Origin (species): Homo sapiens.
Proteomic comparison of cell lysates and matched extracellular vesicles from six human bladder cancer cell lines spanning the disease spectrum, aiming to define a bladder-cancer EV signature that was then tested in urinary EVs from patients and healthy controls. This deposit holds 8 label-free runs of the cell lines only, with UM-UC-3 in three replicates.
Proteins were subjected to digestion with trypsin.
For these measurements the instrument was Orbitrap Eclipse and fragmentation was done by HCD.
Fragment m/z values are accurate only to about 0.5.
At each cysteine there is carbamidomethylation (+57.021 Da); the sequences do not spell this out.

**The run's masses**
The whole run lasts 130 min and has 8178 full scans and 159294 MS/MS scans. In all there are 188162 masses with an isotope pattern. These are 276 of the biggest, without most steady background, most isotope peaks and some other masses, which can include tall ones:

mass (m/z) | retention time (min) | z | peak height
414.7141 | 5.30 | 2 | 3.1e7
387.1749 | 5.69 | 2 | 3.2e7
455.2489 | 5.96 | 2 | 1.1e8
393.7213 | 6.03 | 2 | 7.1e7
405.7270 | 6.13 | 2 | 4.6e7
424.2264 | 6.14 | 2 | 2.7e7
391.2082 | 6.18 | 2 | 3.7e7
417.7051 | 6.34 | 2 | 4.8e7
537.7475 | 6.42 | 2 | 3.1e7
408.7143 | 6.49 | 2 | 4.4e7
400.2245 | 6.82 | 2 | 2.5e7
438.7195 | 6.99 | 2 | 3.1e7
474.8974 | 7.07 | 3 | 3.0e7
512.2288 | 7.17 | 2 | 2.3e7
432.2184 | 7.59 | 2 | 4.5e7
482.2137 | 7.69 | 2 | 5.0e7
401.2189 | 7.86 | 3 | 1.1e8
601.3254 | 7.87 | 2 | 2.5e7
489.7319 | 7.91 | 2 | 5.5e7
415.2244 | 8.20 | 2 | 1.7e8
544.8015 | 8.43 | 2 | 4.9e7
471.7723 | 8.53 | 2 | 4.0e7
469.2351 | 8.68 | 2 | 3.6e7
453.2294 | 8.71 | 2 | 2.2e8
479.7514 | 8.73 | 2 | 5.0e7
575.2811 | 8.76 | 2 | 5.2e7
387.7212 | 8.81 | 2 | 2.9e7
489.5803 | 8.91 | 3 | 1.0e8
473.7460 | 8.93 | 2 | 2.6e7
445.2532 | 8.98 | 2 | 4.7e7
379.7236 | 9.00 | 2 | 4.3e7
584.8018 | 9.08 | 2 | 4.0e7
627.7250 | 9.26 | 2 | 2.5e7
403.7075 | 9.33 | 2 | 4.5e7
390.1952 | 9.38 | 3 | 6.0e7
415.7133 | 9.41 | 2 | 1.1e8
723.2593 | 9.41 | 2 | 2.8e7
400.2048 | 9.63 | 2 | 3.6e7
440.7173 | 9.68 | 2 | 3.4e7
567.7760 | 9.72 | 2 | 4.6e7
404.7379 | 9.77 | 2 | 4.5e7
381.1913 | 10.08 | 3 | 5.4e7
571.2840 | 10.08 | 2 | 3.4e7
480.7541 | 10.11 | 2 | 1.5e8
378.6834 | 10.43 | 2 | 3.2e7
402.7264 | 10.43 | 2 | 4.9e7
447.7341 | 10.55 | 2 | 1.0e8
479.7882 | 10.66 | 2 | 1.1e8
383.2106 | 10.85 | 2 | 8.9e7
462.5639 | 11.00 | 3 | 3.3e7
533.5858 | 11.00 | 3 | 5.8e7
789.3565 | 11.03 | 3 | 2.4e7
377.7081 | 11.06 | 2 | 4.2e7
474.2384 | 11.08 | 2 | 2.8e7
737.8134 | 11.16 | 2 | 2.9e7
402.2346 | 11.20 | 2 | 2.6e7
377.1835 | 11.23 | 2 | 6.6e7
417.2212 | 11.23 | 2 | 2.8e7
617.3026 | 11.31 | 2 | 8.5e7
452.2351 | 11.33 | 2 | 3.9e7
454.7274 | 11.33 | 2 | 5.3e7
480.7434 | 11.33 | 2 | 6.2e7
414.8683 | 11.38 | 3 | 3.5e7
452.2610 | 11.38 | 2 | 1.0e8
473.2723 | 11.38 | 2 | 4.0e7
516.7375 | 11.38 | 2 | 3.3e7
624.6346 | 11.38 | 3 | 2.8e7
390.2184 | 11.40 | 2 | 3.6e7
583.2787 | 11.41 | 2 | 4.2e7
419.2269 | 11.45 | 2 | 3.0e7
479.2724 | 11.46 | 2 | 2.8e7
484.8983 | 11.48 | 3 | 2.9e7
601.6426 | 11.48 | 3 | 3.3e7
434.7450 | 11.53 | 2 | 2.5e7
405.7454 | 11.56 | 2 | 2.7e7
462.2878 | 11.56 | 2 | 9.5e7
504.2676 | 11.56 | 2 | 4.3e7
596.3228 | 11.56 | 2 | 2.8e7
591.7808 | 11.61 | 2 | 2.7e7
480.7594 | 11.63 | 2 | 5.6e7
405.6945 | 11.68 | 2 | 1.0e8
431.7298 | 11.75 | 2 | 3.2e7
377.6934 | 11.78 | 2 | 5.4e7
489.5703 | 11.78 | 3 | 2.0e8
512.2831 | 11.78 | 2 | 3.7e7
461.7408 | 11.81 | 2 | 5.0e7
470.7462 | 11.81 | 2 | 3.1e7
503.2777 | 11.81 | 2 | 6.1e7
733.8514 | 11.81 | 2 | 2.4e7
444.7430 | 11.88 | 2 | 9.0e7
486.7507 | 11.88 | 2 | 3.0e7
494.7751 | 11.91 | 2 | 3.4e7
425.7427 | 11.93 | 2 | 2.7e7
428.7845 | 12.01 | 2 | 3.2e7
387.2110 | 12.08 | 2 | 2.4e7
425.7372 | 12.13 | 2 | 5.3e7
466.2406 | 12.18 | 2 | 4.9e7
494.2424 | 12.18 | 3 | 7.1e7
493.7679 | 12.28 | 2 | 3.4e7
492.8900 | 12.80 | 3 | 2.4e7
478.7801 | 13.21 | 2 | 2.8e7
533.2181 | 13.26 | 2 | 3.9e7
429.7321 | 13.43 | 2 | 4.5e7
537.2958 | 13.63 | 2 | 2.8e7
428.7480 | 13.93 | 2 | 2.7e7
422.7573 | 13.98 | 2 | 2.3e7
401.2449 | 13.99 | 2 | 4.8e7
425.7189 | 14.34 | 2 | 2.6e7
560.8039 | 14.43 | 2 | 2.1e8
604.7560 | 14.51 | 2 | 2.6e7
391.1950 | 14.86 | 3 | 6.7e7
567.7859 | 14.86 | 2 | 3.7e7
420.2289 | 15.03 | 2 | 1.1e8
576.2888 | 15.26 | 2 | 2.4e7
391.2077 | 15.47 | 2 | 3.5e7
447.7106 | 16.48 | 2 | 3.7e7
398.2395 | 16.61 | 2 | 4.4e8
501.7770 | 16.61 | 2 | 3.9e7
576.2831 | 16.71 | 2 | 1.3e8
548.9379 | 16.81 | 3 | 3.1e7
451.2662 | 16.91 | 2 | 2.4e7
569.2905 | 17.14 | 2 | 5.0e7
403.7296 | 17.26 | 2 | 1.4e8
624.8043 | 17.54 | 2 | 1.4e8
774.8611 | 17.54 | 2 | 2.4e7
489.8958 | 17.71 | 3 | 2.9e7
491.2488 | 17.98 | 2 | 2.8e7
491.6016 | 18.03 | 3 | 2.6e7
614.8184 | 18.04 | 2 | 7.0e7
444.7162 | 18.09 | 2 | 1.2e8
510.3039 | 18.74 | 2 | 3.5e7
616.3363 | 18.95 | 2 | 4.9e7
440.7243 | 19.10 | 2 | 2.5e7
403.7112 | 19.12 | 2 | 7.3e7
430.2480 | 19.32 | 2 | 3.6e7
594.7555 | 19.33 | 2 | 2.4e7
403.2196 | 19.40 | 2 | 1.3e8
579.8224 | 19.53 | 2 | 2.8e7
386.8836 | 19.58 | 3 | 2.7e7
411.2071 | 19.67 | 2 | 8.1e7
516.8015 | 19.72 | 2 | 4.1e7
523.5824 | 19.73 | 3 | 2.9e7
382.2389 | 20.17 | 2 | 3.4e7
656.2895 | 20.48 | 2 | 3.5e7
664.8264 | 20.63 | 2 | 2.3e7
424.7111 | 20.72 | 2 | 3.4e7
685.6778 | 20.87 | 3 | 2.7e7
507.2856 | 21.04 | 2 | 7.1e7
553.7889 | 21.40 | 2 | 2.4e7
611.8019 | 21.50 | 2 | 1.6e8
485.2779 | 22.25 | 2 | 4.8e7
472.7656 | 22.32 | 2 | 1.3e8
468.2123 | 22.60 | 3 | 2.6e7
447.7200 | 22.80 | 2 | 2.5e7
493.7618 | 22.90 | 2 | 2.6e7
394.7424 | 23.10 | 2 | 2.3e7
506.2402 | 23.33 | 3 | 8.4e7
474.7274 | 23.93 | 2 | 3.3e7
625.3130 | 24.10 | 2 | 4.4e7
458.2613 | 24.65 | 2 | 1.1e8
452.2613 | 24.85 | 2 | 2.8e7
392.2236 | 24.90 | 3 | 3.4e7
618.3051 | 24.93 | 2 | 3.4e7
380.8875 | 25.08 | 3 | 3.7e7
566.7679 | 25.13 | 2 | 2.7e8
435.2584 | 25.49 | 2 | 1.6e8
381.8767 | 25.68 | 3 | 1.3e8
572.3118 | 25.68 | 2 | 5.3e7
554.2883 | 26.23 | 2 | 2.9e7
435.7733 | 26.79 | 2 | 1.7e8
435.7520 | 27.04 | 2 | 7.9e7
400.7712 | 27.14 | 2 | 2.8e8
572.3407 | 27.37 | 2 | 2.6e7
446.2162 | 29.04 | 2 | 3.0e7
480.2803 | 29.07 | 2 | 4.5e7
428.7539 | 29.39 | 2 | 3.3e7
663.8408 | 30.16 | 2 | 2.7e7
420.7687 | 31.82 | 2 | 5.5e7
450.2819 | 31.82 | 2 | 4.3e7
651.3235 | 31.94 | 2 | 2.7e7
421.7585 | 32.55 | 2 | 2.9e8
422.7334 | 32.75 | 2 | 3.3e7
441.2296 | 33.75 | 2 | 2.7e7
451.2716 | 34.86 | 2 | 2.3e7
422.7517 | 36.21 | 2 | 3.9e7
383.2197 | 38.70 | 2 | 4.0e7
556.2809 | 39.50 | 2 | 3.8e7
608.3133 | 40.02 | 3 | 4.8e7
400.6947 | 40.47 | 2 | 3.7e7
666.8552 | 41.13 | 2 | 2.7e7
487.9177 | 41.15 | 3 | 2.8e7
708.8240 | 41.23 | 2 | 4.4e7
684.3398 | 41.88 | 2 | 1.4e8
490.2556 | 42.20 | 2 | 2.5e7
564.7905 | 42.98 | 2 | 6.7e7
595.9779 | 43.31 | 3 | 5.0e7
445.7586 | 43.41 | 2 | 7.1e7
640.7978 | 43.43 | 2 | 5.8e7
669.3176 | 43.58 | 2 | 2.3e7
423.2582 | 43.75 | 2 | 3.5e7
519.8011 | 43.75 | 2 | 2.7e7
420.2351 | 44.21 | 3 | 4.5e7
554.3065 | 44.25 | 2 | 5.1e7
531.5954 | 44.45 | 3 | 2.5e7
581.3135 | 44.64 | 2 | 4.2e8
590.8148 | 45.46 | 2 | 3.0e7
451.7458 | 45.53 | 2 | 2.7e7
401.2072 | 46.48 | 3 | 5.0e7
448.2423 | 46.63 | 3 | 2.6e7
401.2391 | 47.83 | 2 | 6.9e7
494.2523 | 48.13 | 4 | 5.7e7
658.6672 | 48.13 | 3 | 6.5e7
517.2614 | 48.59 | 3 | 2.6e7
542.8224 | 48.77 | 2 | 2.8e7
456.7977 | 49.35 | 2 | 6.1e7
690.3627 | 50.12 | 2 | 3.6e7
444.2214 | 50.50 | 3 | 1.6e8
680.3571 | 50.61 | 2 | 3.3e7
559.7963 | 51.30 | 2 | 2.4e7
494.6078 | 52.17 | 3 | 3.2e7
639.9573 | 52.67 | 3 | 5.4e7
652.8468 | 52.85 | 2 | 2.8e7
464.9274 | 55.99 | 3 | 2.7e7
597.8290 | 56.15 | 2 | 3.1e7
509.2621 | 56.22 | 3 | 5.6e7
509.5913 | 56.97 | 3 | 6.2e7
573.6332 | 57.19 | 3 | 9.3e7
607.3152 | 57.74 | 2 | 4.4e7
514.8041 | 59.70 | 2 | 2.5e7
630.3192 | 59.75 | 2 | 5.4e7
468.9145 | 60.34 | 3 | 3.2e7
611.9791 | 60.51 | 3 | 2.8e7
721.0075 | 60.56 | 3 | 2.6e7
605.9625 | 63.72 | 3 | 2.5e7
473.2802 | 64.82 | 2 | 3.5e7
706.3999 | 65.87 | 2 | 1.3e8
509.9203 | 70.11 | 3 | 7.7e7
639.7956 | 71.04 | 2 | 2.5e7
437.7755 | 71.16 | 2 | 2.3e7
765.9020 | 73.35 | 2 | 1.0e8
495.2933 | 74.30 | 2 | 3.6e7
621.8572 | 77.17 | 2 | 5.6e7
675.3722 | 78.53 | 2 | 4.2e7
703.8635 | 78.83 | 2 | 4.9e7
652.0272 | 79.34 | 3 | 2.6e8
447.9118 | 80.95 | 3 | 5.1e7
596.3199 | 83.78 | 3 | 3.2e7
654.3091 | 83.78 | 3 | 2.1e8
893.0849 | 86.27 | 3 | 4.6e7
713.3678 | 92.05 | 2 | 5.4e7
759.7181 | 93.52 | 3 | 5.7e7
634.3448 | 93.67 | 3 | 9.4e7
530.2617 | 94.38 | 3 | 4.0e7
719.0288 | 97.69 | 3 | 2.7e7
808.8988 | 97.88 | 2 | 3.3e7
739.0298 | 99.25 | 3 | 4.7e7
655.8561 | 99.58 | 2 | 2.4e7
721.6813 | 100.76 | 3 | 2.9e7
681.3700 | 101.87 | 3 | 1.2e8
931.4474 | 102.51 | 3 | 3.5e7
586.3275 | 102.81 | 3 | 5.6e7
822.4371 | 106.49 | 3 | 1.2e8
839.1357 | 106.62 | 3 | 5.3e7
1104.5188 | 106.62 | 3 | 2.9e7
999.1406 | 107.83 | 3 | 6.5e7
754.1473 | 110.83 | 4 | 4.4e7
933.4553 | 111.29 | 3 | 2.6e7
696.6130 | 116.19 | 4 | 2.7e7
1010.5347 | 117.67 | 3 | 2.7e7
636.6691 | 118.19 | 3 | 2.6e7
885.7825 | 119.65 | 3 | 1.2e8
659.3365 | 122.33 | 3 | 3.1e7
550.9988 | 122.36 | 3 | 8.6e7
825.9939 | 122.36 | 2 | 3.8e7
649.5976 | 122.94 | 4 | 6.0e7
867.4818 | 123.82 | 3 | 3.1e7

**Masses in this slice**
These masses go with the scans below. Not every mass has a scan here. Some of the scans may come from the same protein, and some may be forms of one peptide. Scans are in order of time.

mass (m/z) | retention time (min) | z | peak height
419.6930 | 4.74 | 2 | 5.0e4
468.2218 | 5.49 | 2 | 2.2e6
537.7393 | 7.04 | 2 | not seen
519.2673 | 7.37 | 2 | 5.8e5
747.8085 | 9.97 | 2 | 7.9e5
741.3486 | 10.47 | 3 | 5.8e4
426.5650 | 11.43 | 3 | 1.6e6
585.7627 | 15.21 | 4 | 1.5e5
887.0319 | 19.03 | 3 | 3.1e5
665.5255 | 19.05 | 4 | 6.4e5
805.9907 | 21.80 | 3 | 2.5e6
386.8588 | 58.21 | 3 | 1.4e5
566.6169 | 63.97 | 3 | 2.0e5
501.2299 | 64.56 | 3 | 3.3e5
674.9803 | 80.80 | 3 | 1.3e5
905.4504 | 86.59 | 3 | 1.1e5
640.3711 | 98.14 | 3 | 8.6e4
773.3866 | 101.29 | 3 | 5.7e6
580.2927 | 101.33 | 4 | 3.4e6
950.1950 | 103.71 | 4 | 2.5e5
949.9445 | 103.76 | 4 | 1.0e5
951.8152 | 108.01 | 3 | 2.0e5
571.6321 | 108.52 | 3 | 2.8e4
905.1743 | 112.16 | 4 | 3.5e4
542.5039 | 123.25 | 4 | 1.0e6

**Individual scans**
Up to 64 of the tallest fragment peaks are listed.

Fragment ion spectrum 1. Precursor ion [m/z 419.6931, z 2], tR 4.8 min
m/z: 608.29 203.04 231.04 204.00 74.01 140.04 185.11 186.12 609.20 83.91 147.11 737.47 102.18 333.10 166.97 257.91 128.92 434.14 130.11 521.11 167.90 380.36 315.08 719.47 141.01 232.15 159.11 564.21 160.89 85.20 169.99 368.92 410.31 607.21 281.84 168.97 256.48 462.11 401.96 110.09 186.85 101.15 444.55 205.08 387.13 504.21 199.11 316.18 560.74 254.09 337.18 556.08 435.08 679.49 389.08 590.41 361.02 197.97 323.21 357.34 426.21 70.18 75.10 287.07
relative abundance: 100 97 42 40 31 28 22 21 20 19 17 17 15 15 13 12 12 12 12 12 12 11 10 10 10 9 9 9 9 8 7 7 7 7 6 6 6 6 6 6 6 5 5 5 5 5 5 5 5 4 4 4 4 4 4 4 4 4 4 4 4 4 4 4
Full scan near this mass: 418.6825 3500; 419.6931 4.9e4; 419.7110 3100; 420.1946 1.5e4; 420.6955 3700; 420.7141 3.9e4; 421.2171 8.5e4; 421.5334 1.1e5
Candidates:
1. TESSTEGK 99%
Protein: Matrin-3 (MATR3, P43243)
Identified fragments:
74.01: a1
128.92: y1-H2O
147.11: y1
203.04: a2
231.04: b2
315.08: y3-H2O
333.10: y3
387.13: b4-H2O
434.14: y4
435.08: y4 13C
504.21: y5-NH3
521.11: y5
607.21: a6
608.29: y6
609.20: y6 13C
737.47: y7

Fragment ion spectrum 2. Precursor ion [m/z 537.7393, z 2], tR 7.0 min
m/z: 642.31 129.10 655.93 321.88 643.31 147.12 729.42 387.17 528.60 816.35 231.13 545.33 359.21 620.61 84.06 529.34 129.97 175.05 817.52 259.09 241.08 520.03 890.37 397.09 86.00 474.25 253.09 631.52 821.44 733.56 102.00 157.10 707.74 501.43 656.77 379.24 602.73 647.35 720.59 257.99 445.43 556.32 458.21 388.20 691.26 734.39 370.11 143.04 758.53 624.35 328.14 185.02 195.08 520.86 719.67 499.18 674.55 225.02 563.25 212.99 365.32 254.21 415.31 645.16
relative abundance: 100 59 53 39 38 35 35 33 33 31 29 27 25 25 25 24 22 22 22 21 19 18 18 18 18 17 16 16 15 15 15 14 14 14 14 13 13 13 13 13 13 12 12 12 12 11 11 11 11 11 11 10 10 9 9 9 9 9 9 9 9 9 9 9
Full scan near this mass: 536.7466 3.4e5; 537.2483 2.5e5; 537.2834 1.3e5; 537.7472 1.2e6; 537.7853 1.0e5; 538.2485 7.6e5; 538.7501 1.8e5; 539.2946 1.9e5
Candidates:
1. EESSPSAPDR 99%
Protein: EF-hand calcium-binding domain-containing protein 4B (CRACR2A, Q9BSW2)
Identified fragments:
102.00: a1
157.10: y1-H2O
175.05: y1
231.13: a2
241.08: b2-H2O
259.09: b2
321.88: y6 2+
328.14: b3-H2O
365.32: y7 2+
387.17: y3
388.20: y3 13C
458.21: y4
528.60: p-H2O 2+
545.33: y5
642.31: y6
643.31: y6 13C
729.42: y7
816.35: y8

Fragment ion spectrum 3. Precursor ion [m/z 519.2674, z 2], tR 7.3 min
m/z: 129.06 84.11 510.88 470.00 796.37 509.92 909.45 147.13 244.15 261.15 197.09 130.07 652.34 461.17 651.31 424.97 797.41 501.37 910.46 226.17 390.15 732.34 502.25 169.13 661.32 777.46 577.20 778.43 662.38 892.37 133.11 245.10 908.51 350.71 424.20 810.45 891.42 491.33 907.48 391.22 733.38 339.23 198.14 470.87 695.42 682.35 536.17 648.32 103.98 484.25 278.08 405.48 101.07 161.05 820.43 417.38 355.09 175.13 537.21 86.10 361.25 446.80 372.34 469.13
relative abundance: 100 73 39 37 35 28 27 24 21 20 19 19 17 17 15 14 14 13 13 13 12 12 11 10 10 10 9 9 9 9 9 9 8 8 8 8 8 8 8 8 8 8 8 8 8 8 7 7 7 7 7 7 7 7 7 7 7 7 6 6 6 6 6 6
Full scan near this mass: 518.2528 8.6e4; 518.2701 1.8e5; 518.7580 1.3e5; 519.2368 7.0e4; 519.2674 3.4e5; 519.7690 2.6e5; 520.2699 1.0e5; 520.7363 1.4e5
Candidates:
1. KLNYEENK 99%
Protein: Structural maintenance of chromosomes protein 2 (SMC2, O95347)
Identified fragments:
86.10: L/I immonium
101.07: a1
129.06: y1-H2O
147.13: y1
244.15: y2-NH3
261.15: y2
339.23: b3-NH3
372.34: y3-H2O
390.15: y3
491.33: a4
648.32: b5
682.35: y5
777.46: b6
796.37: y6
797.41: y6 13C
891.42: b7
892.37: y7-NH3
909.45: y7
910.46: y7 13C

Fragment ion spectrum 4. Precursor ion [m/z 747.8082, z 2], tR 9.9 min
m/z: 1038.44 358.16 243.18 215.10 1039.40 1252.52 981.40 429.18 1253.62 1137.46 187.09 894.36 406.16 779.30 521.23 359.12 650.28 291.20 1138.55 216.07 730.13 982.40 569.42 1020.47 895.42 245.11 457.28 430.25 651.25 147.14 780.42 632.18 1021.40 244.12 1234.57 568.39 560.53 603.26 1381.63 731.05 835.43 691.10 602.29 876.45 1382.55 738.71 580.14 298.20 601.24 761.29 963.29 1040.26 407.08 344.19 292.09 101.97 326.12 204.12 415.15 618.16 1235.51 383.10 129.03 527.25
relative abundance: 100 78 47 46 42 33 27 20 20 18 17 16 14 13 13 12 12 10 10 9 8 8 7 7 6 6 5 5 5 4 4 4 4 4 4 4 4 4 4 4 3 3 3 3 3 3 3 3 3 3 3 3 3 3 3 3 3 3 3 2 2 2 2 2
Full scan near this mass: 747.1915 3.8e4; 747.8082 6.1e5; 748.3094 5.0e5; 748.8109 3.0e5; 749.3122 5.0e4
Candidates:
1. IEDVGSDEEDDSGK 99%
Protein: Heat shock protein HSP 90-beta (HSP90AB1, P08238) (or a close relative)
Identified fragments:
129.03: y1-H2O
147.14: y1
187.09: y2-NH3
204.12: y2
215.10: a2
243.18: b2
291.20: y3
358.16: b3
359.12: b3 13C
406.16: y4
407.08: y4 13C
429.18: a4
457.28: b4
521.23: y5
569.42: y11 2+
601.24: b6
650.28: y6
651.25: y6 13C
761.29: y7-H2O
779.30: y7
780.42: y7 13C
876.45: y8-H2O
894.36: y8
895.42: y8 13C
963.29: y9-H2O
981.40: y9
982.40: y9 13C
1020.47: y10-H2O
1038.44: y10
1039.40: y10 13C
1137.46: y11
1138.55: y11 13C
1234.57: y12-H2O
1252.52: y12
1253.62: y12 13C
1381.63: y13
1382.55: y13 13C

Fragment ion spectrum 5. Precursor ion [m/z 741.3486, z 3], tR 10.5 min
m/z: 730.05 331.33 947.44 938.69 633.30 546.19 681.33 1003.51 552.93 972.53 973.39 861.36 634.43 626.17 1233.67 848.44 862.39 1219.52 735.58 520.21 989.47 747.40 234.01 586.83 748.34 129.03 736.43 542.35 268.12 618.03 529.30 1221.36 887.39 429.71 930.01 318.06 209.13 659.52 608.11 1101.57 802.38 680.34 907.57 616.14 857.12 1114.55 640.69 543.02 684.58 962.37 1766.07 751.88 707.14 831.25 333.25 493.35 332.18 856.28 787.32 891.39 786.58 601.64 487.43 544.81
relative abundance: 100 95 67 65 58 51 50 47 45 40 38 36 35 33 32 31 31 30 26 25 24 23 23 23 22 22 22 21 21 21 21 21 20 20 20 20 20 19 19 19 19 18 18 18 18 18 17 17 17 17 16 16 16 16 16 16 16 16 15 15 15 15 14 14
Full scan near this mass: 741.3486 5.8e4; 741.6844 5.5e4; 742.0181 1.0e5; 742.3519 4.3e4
Candidates:
1. KRPFEESETEQNNSSQPSK 99%
Protein: Leucine-rich repeat-containing protein 42 (LRRC42, Q9Y546)
Identified fragments:
129.03: y1-H2O
234.01: y2
268.12: b2-NH3
331.33: y3
529.30: b4
546.19: y5
552.93: b9 2+
633.30: y6
681.33: b11 2+
735.58: p-H2O 3+
747.40: y7
786.58: b13-H2O 2+
787.32: b6
861.36: y8
989.47: y9
1003.51: b8
1219.52: y11
1233.67: b10

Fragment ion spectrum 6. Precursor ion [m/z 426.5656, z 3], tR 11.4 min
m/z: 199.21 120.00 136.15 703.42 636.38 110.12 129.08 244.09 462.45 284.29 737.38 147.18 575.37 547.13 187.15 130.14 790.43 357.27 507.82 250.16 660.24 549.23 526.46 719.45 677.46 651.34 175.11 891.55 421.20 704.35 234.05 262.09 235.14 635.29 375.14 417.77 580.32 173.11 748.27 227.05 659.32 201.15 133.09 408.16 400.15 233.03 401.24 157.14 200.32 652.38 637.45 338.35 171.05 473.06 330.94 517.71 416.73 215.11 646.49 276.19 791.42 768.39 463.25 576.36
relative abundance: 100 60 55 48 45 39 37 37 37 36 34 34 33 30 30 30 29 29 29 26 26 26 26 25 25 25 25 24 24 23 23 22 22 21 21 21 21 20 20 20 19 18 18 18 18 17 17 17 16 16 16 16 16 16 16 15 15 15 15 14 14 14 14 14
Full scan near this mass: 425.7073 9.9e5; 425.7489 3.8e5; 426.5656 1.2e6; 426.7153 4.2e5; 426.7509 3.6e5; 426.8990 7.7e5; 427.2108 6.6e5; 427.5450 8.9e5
Candidates:
1. LICTIQQHHK 90%
2. SRSSSLTLPSSR 5%
Identified fragments for the leading candidate:
110.12: H immonium
129.08: y1-H2O
147.18: y1
199.21: a2
284.29: y2
421.20: y3
526.46: y8 2+
549.23: y4
677.46: y5
790.43: y6
791.42: y6 13C
891.55: y7

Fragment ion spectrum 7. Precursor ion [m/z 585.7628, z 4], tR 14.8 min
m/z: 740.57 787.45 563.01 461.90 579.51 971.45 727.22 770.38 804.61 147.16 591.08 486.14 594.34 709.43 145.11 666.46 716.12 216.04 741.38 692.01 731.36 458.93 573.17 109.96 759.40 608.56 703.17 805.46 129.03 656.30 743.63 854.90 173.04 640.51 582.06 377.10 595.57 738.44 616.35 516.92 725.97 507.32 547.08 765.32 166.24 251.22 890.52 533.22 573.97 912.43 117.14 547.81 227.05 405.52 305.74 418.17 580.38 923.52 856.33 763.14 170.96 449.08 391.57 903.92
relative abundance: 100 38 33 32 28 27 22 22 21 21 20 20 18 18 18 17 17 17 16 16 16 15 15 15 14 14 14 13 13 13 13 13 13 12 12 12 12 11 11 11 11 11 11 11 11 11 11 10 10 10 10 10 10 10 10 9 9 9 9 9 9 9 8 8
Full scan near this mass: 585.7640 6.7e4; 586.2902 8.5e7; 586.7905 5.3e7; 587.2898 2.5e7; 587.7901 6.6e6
Candidates:
1. SGAEGDDTGAPHSPQERDQMVR 99%
Protein: HEAT repeat-containing protein 6 (HEATR6, Q6AI08)
Identified fragments:
109.96: H immonium
117.14: a2
145.11: b2
216.04: b3
461.90: y11 3+
533.22: y4
640.51: b14 2+
692.01: y11 2+
740.57: y12 2+
787.45: y6-NH3
804.61: y14 2+ or y6
854.90: y15 2+
912.43: y16 2+

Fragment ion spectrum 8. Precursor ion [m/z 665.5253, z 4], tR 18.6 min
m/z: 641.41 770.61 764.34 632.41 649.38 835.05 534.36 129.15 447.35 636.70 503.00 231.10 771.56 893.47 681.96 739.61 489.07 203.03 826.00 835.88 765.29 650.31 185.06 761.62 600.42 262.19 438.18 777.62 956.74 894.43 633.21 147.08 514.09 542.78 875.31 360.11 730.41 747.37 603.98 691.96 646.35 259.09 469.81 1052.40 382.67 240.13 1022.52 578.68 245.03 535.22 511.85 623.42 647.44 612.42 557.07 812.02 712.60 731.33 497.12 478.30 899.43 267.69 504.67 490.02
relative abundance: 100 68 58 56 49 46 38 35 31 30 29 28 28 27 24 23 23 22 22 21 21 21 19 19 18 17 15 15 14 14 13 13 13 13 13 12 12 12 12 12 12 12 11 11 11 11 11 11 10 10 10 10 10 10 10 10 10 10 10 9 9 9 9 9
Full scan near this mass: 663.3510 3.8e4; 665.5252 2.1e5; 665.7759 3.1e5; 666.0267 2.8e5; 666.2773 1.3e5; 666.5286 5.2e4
Candidates:
1. DDEEKPKIEDVGS(ph)DEEDDSGKDK 95%
Protein: Heat shock protein HSP 90-beta (HSP90AB1, P08238) (or a close relative)
Identified fragments:
129.15: y1-H2O
147.08: y1
203.03: a2
231.10: b2
262.19: y2
267.69: y5 2+
360.11: b3
447.35: y4
478.30: b8 2+
511.85: y9 2+
534.36: y5
535.22: y5 13C
542.78: b9 2+
603.98: y11-H3PO4 2+
641.41: p-H3PO4 4+
649.38: y6
650.31: y6 13C
747.37: y7-NH3
764.34: y7
765.29: y7 13C
770.61: b14-H3PO4 2+
835.05: b15-H3PO4 2+
893.47: y8
894.43: y8 13C
899.43: b16-H3PO4 2+
1022.52: y9

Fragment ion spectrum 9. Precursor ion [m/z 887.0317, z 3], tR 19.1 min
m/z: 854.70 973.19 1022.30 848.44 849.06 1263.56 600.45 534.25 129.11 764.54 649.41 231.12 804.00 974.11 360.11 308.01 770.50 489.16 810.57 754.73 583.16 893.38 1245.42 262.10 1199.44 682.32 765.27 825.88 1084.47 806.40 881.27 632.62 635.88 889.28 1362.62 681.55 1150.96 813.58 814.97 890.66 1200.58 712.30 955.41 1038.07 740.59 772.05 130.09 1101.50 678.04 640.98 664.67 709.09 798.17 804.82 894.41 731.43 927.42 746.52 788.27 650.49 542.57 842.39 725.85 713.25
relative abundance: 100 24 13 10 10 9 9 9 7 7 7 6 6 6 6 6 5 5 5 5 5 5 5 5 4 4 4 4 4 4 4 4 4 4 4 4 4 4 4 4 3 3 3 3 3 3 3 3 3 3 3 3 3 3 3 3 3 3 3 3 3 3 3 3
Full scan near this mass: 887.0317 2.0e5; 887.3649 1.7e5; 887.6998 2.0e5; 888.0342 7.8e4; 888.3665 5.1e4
The same neutral mass as scan 8, in a different charge state. Shared peaks include that scan's b2, b3, y2, y5, y6 and y8.
Candidates:
1. DDEEKPKIEDVGS(ph)DEEDDSGKDK 95%
Protein: Heat shock protein HSP 90-beta (HSP90AB1, P08238) (or a close relative)
Identified fragments:
129.11: y1-H2O
231.12: b2
262.10: y2
360.11: b3
489.16: b4
534.25: y5
600.45: b10 2+
649.41: y6
650.49: y6 13C
770.50: b14-H3PO4 2+
788.27: y14 2+
804.00: y15-H3PO4 2+
842.39: b7
849.06: y22 3+
854.70: p-H3PO4 3+
893.38: y8
894.41: y8 13C
955.41: b8
973.19: y18-H3PO4 2+ or y17 2+
1022.30: y9 or y18 2+
1084.47: b9
1101.50: y20-H3PO4 2+
1263.56: y22-H2O 2+ or y12-H3PO4
1362.62: y13-H3PO4

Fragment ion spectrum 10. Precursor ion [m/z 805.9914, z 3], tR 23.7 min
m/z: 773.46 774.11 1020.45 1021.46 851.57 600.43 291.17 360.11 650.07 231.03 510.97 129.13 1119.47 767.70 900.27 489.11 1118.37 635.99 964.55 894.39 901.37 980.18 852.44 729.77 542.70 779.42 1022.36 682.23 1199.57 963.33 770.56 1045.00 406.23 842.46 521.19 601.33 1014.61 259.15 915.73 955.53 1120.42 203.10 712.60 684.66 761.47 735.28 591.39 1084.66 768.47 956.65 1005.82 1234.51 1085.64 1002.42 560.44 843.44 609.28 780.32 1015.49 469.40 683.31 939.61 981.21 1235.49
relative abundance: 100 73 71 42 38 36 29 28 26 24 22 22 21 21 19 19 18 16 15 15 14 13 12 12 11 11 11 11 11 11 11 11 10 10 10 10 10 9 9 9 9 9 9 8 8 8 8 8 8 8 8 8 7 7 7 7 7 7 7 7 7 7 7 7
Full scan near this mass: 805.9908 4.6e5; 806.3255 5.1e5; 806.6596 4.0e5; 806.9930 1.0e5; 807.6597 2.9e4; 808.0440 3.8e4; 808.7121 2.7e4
Compared with scan 8, this peptide measures about 243.12 Da lighter. The peaks in common include that scan's b2, b3 and b9 2+. Moved by the same mass: scan 8's y5 to 291.17 (y3 here), y6 to 406.23 (y4 here), y7 to 521.19 (y5 here).
Candidates:
1. DDEEKPKIEDVGS(ph)DEEDDSGK 95%
Protein: Heat shock protein HSP 90-beta (HSP90AB1, P08238) (or a close relative)
Identified fragments:
129.13: y1-H2O
203.10: a2
231.03: b2
291.17: y3
360.11: b3
406.23: y4
489.11: b4
510.97: y10-H3PO4 2+
521.19: y5
542.70: b9 2+
560.44: y11-H3PO4 2+
591.39: b10-H2O 2+
600.43: b10 2+
609.28: y11 2+
682.23: y13-H3PO4 2+
767.70: y20 3+
770.56: b14-H3PO4 2+
773.46: p-H3PO4 3+
779.42: y7 or y14-NH3 2+
842.46: b7
843.44: b7 13C
851.57: y16-H3PO4 2+ or y15 2+
894.39: y8
900.27: y16 2+
939.61: b16-H2O 2+
955.53: b8 or y17-H2O 2+
963.33: y9-H3PO4
964.55: y17 2+
980.18: y18-H3PO4 2+
1005.82: b17 2+
1014.61: b18-H3PO4 2+
1118.37: y10
1119.47: y11-H3PO4
1120.42: y11-H3PO4 13C
1199.57: b10
1234.51: y12-H3PO4
1235.49: y12-H3PO4 13C

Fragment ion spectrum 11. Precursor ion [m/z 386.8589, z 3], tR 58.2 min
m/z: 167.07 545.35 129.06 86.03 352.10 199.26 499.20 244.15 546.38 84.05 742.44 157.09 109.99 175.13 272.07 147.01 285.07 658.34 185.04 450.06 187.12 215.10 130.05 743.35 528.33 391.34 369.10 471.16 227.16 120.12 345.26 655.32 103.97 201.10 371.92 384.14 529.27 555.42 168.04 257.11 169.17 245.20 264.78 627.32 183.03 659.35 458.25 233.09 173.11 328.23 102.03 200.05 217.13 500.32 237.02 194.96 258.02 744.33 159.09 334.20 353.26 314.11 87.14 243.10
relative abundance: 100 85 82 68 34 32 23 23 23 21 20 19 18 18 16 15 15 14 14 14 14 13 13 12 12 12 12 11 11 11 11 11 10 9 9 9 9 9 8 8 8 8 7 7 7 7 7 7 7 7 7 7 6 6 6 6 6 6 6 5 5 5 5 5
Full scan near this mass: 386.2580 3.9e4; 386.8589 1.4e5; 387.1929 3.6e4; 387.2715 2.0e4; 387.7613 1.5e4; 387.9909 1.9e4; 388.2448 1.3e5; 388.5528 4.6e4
Candidates:
1. EMGVDVHFPK 99%
Protein: Neuroblast differentiation-associated protein AHNAK (AHNAK, Q09666)
Identified fragments:
102.03: a1
103.97: M immonium
109.99: H immonium
120.12: F immonium
129.06: y1-H2O
147.01: y1
227.16: y2-NH3
233.09: a2
243.10: b2-H2O
244.15: y2
264.78: y4 2+
314.11: y5 2+
371.92: y6 2+
391.34: y3
450.06: y8 2+
458.25: b8 2+
528.33: y4
627.32: y5
742.44: y6
743.35: y6 13C

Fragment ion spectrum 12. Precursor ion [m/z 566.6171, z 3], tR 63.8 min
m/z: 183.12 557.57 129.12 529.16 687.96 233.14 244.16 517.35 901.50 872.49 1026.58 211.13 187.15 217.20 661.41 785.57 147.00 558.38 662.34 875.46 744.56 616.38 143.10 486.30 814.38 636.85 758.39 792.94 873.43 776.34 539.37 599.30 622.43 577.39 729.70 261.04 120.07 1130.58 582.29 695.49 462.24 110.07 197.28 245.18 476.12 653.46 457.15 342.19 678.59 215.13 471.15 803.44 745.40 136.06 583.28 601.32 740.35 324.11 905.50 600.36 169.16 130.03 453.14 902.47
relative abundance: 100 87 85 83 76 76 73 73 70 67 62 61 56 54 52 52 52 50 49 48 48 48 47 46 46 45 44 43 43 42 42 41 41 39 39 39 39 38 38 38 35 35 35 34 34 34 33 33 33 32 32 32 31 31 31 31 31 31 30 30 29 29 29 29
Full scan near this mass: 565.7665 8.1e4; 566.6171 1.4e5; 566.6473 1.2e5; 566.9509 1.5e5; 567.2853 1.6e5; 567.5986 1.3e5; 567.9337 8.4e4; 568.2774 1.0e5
Candidates:
1. IPLMLNDSGSAHSMPK 99%
Protein: Heat shock factor protein 1 (HSF1, Q00613)
Identified fragments:
110.07: H immonium
129.12: y1-H2O
147.00: y1
183.12: a2
211.13: b2
244.16: y2
453.14: y13-H2O 3+
462.24: y4
471.15: b9 2+
599.30: y5
622.43: y12 2+
687.96: y13 2+
744.56: y14 2+
776.34: b15 2+
792.94: y15 2+
814.38: y8
901.50: y9
902.47: y9 13C
1130.58: y11

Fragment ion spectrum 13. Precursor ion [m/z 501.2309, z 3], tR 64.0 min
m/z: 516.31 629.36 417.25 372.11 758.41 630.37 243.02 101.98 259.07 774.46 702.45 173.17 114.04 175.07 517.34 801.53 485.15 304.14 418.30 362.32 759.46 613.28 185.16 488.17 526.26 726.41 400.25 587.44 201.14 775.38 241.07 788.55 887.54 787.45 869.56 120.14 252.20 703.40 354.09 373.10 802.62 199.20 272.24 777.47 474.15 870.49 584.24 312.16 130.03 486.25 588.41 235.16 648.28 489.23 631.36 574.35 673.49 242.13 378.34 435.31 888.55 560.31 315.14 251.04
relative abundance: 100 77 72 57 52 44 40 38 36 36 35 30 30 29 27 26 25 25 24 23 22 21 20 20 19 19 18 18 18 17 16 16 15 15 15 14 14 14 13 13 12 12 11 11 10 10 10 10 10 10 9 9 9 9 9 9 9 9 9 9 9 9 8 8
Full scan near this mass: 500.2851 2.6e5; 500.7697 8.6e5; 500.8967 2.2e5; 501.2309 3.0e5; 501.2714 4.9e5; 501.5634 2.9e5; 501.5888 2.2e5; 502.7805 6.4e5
Candidates:
1. LEEEEAVSPEDPR via the M+2 peak 90%
Protein: Zinc finger and SCAN domain-containing protein 10 (ZSCAN10, Q96SZ4)
Identified fragments:
175.07: y1
243.02: b2
272.24: y2
354.09: b3-H2O
372.11: b3
373.10: b3 13C
400.25: y7 2+
516.31: y4
517.34: y4 13C
613.28: y5
629.36: y11 2+
887.54: b8
888.55: b8 13C

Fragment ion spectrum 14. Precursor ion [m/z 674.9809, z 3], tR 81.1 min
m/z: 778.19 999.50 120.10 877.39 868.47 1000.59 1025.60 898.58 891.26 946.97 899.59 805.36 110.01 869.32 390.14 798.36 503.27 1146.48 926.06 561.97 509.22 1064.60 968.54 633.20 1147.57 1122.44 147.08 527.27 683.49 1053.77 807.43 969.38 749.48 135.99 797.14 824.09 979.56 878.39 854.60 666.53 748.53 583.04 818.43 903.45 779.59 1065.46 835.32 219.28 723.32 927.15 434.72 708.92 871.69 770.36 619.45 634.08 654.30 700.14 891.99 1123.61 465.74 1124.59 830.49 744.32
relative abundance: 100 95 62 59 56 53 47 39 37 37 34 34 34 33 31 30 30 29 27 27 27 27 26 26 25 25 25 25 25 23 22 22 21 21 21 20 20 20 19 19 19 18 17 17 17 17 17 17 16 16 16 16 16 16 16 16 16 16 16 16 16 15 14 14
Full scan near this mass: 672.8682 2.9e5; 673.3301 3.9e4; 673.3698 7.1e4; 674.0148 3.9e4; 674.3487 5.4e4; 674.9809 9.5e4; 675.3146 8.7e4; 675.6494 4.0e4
Candidates:
1. ERIQPEDMFVCDINEK 99%
Protein: Methylthioribulose-1-phosphate dehydratase (APIP, Q96GX9)
Identified fragments:
120.10: F immonium
147.08: y1
390.14: y3
434.72: b7 2+
503.27: y4
509.22: b4-H2O
527.27: b4
700.14: y11 2+
778.19: y6
868.47: b7
869.32: b7 13C
877.39: y7
878.39: y7 13C
999.50: b8
1000.59: b8 13C
1146.48: b9
1147.57: b9 13C

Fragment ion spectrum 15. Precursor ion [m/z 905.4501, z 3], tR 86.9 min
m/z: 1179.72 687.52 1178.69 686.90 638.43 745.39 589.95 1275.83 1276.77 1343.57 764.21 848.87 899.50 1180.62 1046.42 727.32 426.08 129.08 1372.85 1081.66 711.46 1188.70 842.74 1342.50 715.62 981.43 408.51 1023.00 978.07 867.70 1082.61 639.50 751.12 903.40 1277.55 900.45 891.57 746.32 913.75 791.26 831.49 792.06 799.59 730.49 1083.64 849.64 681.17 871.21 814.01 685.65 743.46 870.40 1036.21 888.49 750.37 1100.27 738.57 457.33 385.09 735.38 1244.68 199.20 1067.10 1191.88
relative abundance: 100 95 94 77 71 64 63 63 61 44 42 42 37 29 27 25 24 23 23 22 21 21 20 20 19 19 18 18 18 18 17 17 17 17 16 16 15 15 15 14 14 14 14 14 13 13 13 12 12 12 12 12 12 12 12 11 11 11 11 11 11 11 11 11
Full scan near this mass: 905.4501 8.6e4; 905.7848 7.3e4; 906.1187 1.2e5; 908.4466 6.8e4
Candidates:
1. CPSVPTTENSDPGPPPPAPTLVINEK 90%
Protein: DNA-directed RNA polymerase III subunit RPC3 (POLR3C, Q9BUI4)
Identified fragments:
457.33: y8 2+
589.95: y11 2+
638.43: y12 2+
686.90: y13 2+
711.46: b14-H2O 2+
715.62: y14 2+ or y6
743.46: b7
764.21: y15 2+
899.50: p-H2O 3+
1081.66: y10
1082.61: y10 13C
1178.69: y11
1275.83: y12
1276.77: y12 13C
1342.50: b13
1372.85: y13

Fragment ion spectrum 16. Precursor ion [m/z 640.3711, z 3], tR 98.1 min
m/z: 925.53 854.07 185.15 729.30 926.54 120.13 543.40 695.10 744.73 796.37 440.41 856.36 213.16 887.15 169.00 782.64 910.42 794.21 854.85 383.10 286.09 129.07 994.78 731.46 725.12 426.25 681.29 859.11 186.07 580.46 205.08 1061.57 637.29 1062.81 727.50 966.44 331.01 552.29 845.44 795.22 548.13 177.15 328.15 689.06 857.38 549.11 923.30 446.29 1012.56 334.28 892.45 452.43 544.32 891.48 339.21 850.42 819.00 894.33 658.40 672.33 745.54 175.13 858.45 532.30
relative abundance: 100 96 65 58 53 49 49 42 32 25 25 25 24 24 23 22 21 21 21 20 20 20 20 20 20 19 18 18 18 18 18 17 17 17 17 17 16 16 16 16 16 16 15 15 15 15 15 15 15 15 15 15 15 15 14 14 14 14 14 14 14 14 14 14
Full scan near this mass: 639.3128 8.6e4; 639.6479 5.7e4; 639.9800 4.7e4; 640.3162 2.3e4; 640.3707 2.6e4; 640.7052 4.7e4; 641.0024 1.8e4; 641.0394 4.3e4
Candidates:
1. VLDSGAPIKIPVGPETLGR 98%
Protein: ATP synthase F(1) complex subunit beta, mitochondrial (ATP5F1B, P06576)
Identified fragments:
175.13: y1
185.15: a2
213.16: b2
328.15: b3
446.29: y4
543.40: b6
544.32: b6 13C
672.33: y6
689.06: y13 2+
729.30: y7
796.37: y16 2+
854.07: y17 2+
910.42: y18 2+
925.53: y9
926.54: y9 13C
994.78: b10

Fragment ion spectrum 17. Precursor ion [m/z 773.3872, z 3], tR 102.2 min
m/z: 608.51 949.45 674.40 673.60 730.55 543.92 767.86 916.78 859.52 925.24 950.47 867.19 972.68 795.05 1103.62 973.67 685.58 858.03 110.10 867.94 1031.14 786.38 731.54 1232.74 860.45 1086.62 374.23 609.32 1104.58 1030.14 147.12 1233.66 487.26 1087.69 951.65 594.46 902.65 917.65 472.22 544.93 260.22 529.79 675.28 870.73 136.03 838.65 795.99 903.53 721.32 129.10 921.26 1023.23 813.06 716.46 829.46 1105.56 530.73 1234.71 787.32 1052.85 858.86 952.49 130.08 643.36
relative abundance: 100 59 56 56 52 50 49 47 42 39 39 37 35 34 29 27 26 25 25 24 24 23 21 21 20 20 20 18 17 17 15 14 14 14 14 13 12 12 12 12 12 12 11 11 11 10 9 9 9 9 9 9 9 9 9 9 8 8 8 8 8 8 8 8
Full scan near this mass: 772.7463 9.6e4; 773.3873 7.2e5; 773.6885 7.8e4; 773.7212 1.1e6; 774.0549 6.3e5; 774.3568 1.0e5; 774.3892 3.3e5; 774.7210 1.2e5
Candidates:
1. TREGNDLYHEMIESGVINLK 99%
Protein: ATP synthase F(1) complex subunit beta, mitochondrial (ATP5F1B, P06576)
Identified fragments:
110.10: H immonium
129.10: y1-H2O
136.03: Y immonium
147.12: y1
260.22: y2
374.23: y3
543.92: b9 2+
608.51: b10 2+
673.60: b11 2+
685.58: y12 2+
730.55: y7 or b12 2+
786.38: b7
787.32: b7 13C
795.05: b13 2+
829.46: b14-H2O 2+
838.65: b14 2+
858.03: b15-H2O 2+
859.52: y8
860.45: y8 13C
867.19: b15 2+
916.78: b16 2+
949.45: b8
950.47: b8 13C
972.68: y9
973.67: y9 13C
1030.14: b18 2+
1031.14: y18 2+
1103.62: y10
1104.58: y10 13C
1232.74: y11
1233.66: y11 13C

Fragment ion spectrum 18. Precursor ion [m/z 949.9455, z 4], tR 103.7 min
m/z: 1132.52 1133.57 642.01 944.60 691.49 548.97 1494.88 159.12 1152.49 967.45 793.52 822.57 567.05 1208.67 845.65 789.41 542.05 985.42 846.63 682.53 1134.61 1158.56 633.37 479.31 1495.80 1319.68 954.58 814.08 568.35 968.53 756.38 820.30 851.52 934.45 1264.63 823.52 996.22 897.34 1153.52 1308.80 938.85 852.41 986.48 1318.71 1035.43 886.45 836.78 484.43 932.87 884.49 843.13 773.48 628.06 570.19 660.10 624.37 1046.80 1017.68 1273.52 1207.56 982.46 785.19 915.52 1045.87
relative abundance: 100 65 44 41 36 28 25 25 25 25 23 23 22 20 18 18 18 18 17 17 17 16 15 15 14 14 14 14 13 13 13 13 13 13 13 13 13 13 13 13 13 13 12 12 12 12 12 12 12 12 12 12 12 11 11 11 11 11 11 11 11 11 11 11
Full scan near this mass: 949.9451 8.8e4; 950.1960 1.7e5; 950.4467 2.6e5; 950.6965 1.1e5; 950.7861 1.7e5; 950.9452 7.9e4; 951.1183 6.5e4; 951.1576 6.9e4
Candidates:
1. ADPGRQESLQAEVIPDPMEGEQTWPTEEELSEAK 90%
Protein: Pre-rRNA-processing protein TSR1 homolog (TSR1, Q2NL82)
Identified fragments:
159.12: W immonium
479.31: b5-H2O
542.05: b10 2+
567.05: y10 2+
642.01: b12 2+
660.10: y11 2+
691.49: b13 2+
934.45: y8
954.58: b9
1035.43: y9
1045.87: y18 2+
1132.52: y10
1133.57: y10 13C
1152.49: y20 2+
1208.67: y21 2+
1264.63: b12-H2O
1318.71: y11
1494.88: b14
1495.80: b14 13C

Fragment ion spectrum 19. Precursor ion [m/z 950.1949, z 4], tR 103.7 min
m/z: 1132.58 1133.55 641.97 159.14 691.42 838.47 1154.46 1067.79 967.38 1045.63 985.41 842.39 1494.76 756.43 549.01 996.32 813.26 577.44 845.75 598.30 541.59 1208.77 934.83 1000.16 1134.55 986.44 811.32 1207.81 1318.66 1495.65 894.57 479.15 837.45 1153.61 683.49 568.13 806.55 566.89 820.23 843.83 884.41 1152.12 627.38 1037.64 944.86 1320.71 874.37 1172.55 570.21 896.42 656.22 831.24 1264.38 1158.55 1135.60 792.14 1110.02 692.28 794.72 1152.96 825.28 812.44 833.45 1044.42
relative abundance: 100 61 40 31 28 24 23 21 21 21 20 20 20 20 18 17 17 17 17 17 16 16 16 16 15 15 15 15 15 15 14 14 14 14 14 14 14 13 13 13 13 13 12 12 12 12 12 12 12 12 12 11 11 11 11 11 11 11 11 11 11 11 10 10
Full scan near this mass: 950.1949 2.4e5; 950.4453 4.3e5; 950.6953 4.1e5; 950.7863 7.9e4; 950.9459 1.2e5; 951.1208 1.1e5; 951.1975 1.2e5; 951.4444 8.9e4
Candidates:
1. ADPGRQESLQAEVIPDPMEGEQTWPTEEELSEAK via the M+1 peak 90%
Protein: Pre-rRNA-processing protein TSR1 homolog (TSR1, Q2NL82)
Identified fragments:
159.14: W immonium
566.89: y10 2+
577.44: b11 2+
641.97: b12 2+
691.42: b13 2+
1132.58: y10
1133.55: y10 13C
1152.12: y20 2+
1153.61: b11
1208.77: y21 2+
1318.66: y11
1494.76: b14
1495.65: b14 13C

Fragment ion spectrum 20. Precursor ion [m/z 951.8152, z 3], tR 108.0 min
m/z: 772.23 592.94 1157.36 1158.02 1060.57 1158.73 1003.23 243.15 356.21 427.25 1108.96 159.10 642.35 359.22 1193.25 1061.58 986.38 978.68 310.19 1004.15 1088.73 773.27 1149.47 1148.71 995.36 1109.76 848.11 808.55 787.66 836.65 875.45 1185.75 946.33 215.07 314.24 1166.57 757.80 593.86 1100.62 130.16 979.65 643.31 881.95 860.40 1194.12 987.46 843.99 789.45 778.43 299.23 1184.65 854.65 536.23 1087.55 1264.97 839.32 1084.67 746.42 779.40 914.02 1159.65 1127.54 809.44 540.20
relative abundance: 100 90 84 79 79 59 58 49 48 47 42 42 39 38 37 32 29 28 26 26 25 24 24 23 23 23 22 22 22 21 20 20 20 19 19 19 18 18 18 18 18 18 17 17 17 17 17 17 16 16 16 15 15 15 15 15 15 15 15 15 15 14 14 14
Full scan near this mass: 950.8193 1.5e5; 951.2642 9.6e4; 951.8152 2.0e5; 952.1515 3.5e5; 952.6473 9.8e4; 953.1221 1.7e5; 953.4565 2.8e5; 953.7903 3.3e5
Candidates:
1. IEILAPPN(deam)GSVPGDRITFDAFPGEPDK 35%
Protein: Aminoacyl tRNA synthase complex-interacting multifunctional protein 1 (AIMP1, Q12904), if the peptide is right
Identified fragments:
130.16: y1-NH3
215.07: a2
243.15: b2
356.21: b3
359.22: y3
540.20: b5
642.35: y6
643.31: y6 13C
772.23: y22 3+
789.45: y7
860.40: y8
1003.23: y19 2+
1060.57: y20 2+
1108.96: y21 2+
1157.36: y22 2+
1193.25: y23 2+

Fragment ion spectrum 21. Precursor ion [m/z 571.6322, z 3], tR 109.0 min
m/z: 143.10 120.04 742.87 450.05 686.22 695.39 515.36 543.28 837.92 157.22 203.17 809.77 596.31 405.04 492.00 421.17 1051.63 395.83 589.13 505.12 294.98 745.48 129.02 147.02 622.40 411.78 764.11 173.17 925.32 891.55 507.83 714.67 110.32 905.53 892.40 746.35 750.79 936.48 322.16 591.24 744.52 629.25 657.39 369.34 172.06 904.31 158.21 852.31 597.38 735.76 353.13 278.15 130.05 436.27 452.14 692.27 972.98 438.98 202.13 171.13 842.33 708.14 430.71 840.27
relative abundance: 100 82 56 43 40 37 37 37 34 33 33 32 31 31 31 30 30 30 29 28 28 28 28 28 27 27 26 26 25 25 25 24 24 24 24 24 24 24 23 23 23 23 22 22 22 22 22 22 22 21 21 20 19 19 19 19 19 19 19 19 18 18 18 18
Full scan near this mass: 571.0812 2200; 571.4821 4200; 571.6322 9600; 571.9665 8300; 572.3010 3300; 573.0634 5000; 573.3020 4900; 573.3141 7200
Candidates:
1. ELVGREMGVDVHFPK 99%
Protein: Neuroblast differentiation-associated protein AHNAK (AHNAK, Q09666)
Identified fragments:
110.32: H immonium
120.04: F immonium
129.02: y1-H2O
147.02: y1
278.15: b5 2+
421.17: y7 2+
450.05: y8 2+
515.36: y9 2+
686.22: y12 2+
735.76: b13 2+ or y13 2+

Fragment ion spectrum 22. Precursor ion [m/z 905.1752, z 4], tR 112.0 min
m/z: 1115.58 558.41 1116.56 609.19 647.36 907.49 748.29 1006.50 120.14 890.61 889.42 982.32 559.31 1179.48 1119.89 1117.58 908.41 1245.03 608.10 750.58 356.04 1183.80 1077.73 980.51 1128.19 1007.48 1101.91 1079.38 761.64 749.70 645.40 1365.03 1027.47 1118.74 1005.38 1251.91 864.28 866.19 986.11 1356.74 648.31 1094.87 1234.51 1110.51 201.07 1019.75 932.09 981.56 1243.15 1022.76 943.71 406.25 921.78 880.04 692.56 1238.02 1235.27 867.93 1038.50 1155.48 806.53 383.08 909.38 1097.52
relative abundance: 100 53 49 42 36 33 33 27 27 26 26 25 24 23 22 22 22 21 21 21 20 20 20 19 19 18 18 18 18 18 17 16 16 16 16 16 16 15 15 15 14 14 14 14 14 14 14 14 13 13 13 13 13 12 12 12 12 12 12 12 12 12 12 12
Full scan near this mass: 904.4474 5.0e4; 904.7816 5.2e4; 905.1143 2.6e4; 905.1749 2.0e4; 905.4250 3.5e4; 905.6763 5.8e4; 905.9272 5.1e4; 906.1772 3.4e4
Candidates:
1. EDSPSESTGN(deam)GPPHLAHPNLDTFTPEELLQQMK 70%
2. EDSPSESTGNGPPHLAHPN(deam)LDTFTPEELLQQMK 5%
Protein: Optineurin (OPTN, Q96CV9), if the peptide is right
Identified fragments for the leading candidate:
120.14: F immonium
406.25: y3
558.41: y9 2+
609.19: y10 2+
645.40: b6
647.36: y5
648.31: y5 13C
889.42: y7
1005.38: b10
1077.73: b21 2+
1097.52: y9-H2O
1115.58: y9
1116.56: y9 13C
1128.19: b22 2+
1243.15: b24-H2O 2+
1365.03: y24 2+ or b26 2+

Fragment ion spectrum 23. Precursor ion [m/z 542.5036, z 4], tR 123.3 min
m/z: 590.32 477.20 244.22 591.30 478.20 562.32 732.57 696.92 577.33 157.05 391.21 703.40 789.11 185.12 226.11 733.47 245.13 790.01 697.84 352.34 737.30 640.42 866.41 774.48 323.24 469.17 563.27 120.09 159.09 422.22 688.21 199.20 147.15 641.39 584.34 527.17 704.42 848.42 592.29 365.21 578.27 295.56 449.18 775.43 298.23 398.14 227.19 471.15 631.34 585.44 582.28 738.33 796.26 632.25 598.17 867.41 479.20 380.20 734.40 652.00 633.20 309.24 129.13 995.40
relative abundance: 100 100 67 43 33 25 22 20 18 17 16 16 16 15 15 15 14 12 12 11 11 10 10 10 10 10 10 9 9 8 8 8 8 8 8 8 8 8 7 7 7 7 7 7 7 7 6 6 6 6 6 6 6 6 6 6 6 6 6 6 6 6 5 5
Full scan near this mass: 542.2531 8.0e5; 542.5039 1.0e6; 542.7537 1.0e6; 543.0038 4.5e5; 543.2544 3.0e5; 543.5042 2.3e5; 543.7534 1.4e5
Candidates:
1. EGGEESANLDFMLALSLQNE 60%
Protein: TRAF-type zinc finger domain-containing protein 1 (TRAFD1, O14545), if the peptide is right
Identified fragments:
120.09: F immonium
159.09: a2
226.11: b3-H2O
244.22: b3
590.32: y5
591.30: y5 13C
703.40: y6
704.42: y6 13C
774.48: y7

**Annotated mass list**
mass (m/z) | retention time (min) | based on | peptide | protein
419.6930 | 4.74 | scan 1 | TESSTEGK | MATR3
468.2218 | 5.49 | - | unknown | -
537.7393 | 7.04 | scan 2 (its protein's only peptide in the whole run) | EESSPSAPDR | CRACR2A (rests on one peptide)
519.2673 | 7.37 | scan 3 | KLNYEENK | SMC2
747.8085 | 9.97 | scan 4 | IEDVGSDEEDDSGK | HSP90AB1 (or a close relative)
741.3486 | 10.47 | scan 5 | KRPFEESETEQNNSSQPSK | LRRC42
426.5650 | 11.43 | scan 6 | LICTIQQHHK | -
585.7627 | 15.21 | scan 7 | SGAEGDDTGAPHSPQERDQMVR | HEATR6
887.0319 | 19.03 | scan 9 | DDEEKPKIEDVGS(ph)DEEDDSGKDK | HSP90AB1 (or a close relative)
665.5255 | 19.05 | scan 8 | DDEEKPKIEDVGS(ph)DEEDDSGKDK | HSP90AB1 (or a close relative)
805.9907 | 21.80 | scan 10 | DDEEKPKIEDVGS(ph)DEEDDSGK | HSP90AB1 (or a close relative)
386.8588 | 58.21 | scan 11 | EMGVDVHFPK | AHNAK
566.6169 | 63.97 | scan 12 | IPLMLNDSGSAHSMPK | HSF1
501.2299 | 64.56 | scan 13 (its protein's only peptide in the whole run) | LEEEEAVSPEDPR via the M+2 peak | ZSCAN10 (rests on one peptide)
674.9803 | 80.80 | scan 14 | ERIQPEDMFVCDINEK | APIP
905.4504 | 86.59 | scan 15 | CPSVPTTENSDPGPPPPAPTLVINEK | POLR3C
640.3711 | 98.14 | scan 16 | VLDSGAPIKIPVGPETLGR | ATP5F1B
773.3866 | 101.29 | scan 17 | TREGNDLYHEMIESGVINLK | ATP5F1B
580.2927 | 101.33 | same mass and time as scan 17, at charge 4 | TREGNDLYHEMIESGVINLK | ATP5F1B
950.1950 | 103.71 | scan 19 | ADPGRQESLQAEVIPDPMEGEQTWPTEEELSEAK via the M+1 peak | TSR1
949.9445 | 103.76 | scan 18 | ADPGRQESLQAEVIPDPMEGEQTWPTEEELSEAK | TSR1
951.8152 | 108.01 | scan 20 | IEILAPPN(deam)GSVPGDRITFDAFPGEPDK (only a guess) | AIMP1, if the peptide is right
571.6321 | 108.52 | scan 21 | ELVGREMGVDVHFPK | AHNAK
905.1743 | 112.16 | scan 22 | EDSPSESTGN(deam)GPPHLAHPNLDTFTPEELLQQMK (uncertain) | OPTN, if the peptide is right
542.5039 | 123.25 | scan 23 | EGGEESANLDFMLALSLQNE (uncertain) | TRAFD1, if the peptide is right

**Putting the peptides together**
- Scans 4, 8, 9 and 10: 3 peptides of Heat shock protein HSP 90-beta (HSP90AB1, P08238). These scans cover residues 243-265 of its 724 residues. Each could also come from a close relative.
- Scans 11 and 21: 2 peptides of Neuroblast differentiation-associated protein AHNAK (AHNAK, Q09666). These scans cover residues 5672-5686 of its 5890 residues.
- Scans 16 and 17: 2 peptides of ATP synthase F(1) complex subunit beta, mitochondrial (ATP5F1B, P06576). These scans cover residues 125-143 and 240-259 of its 529 residues.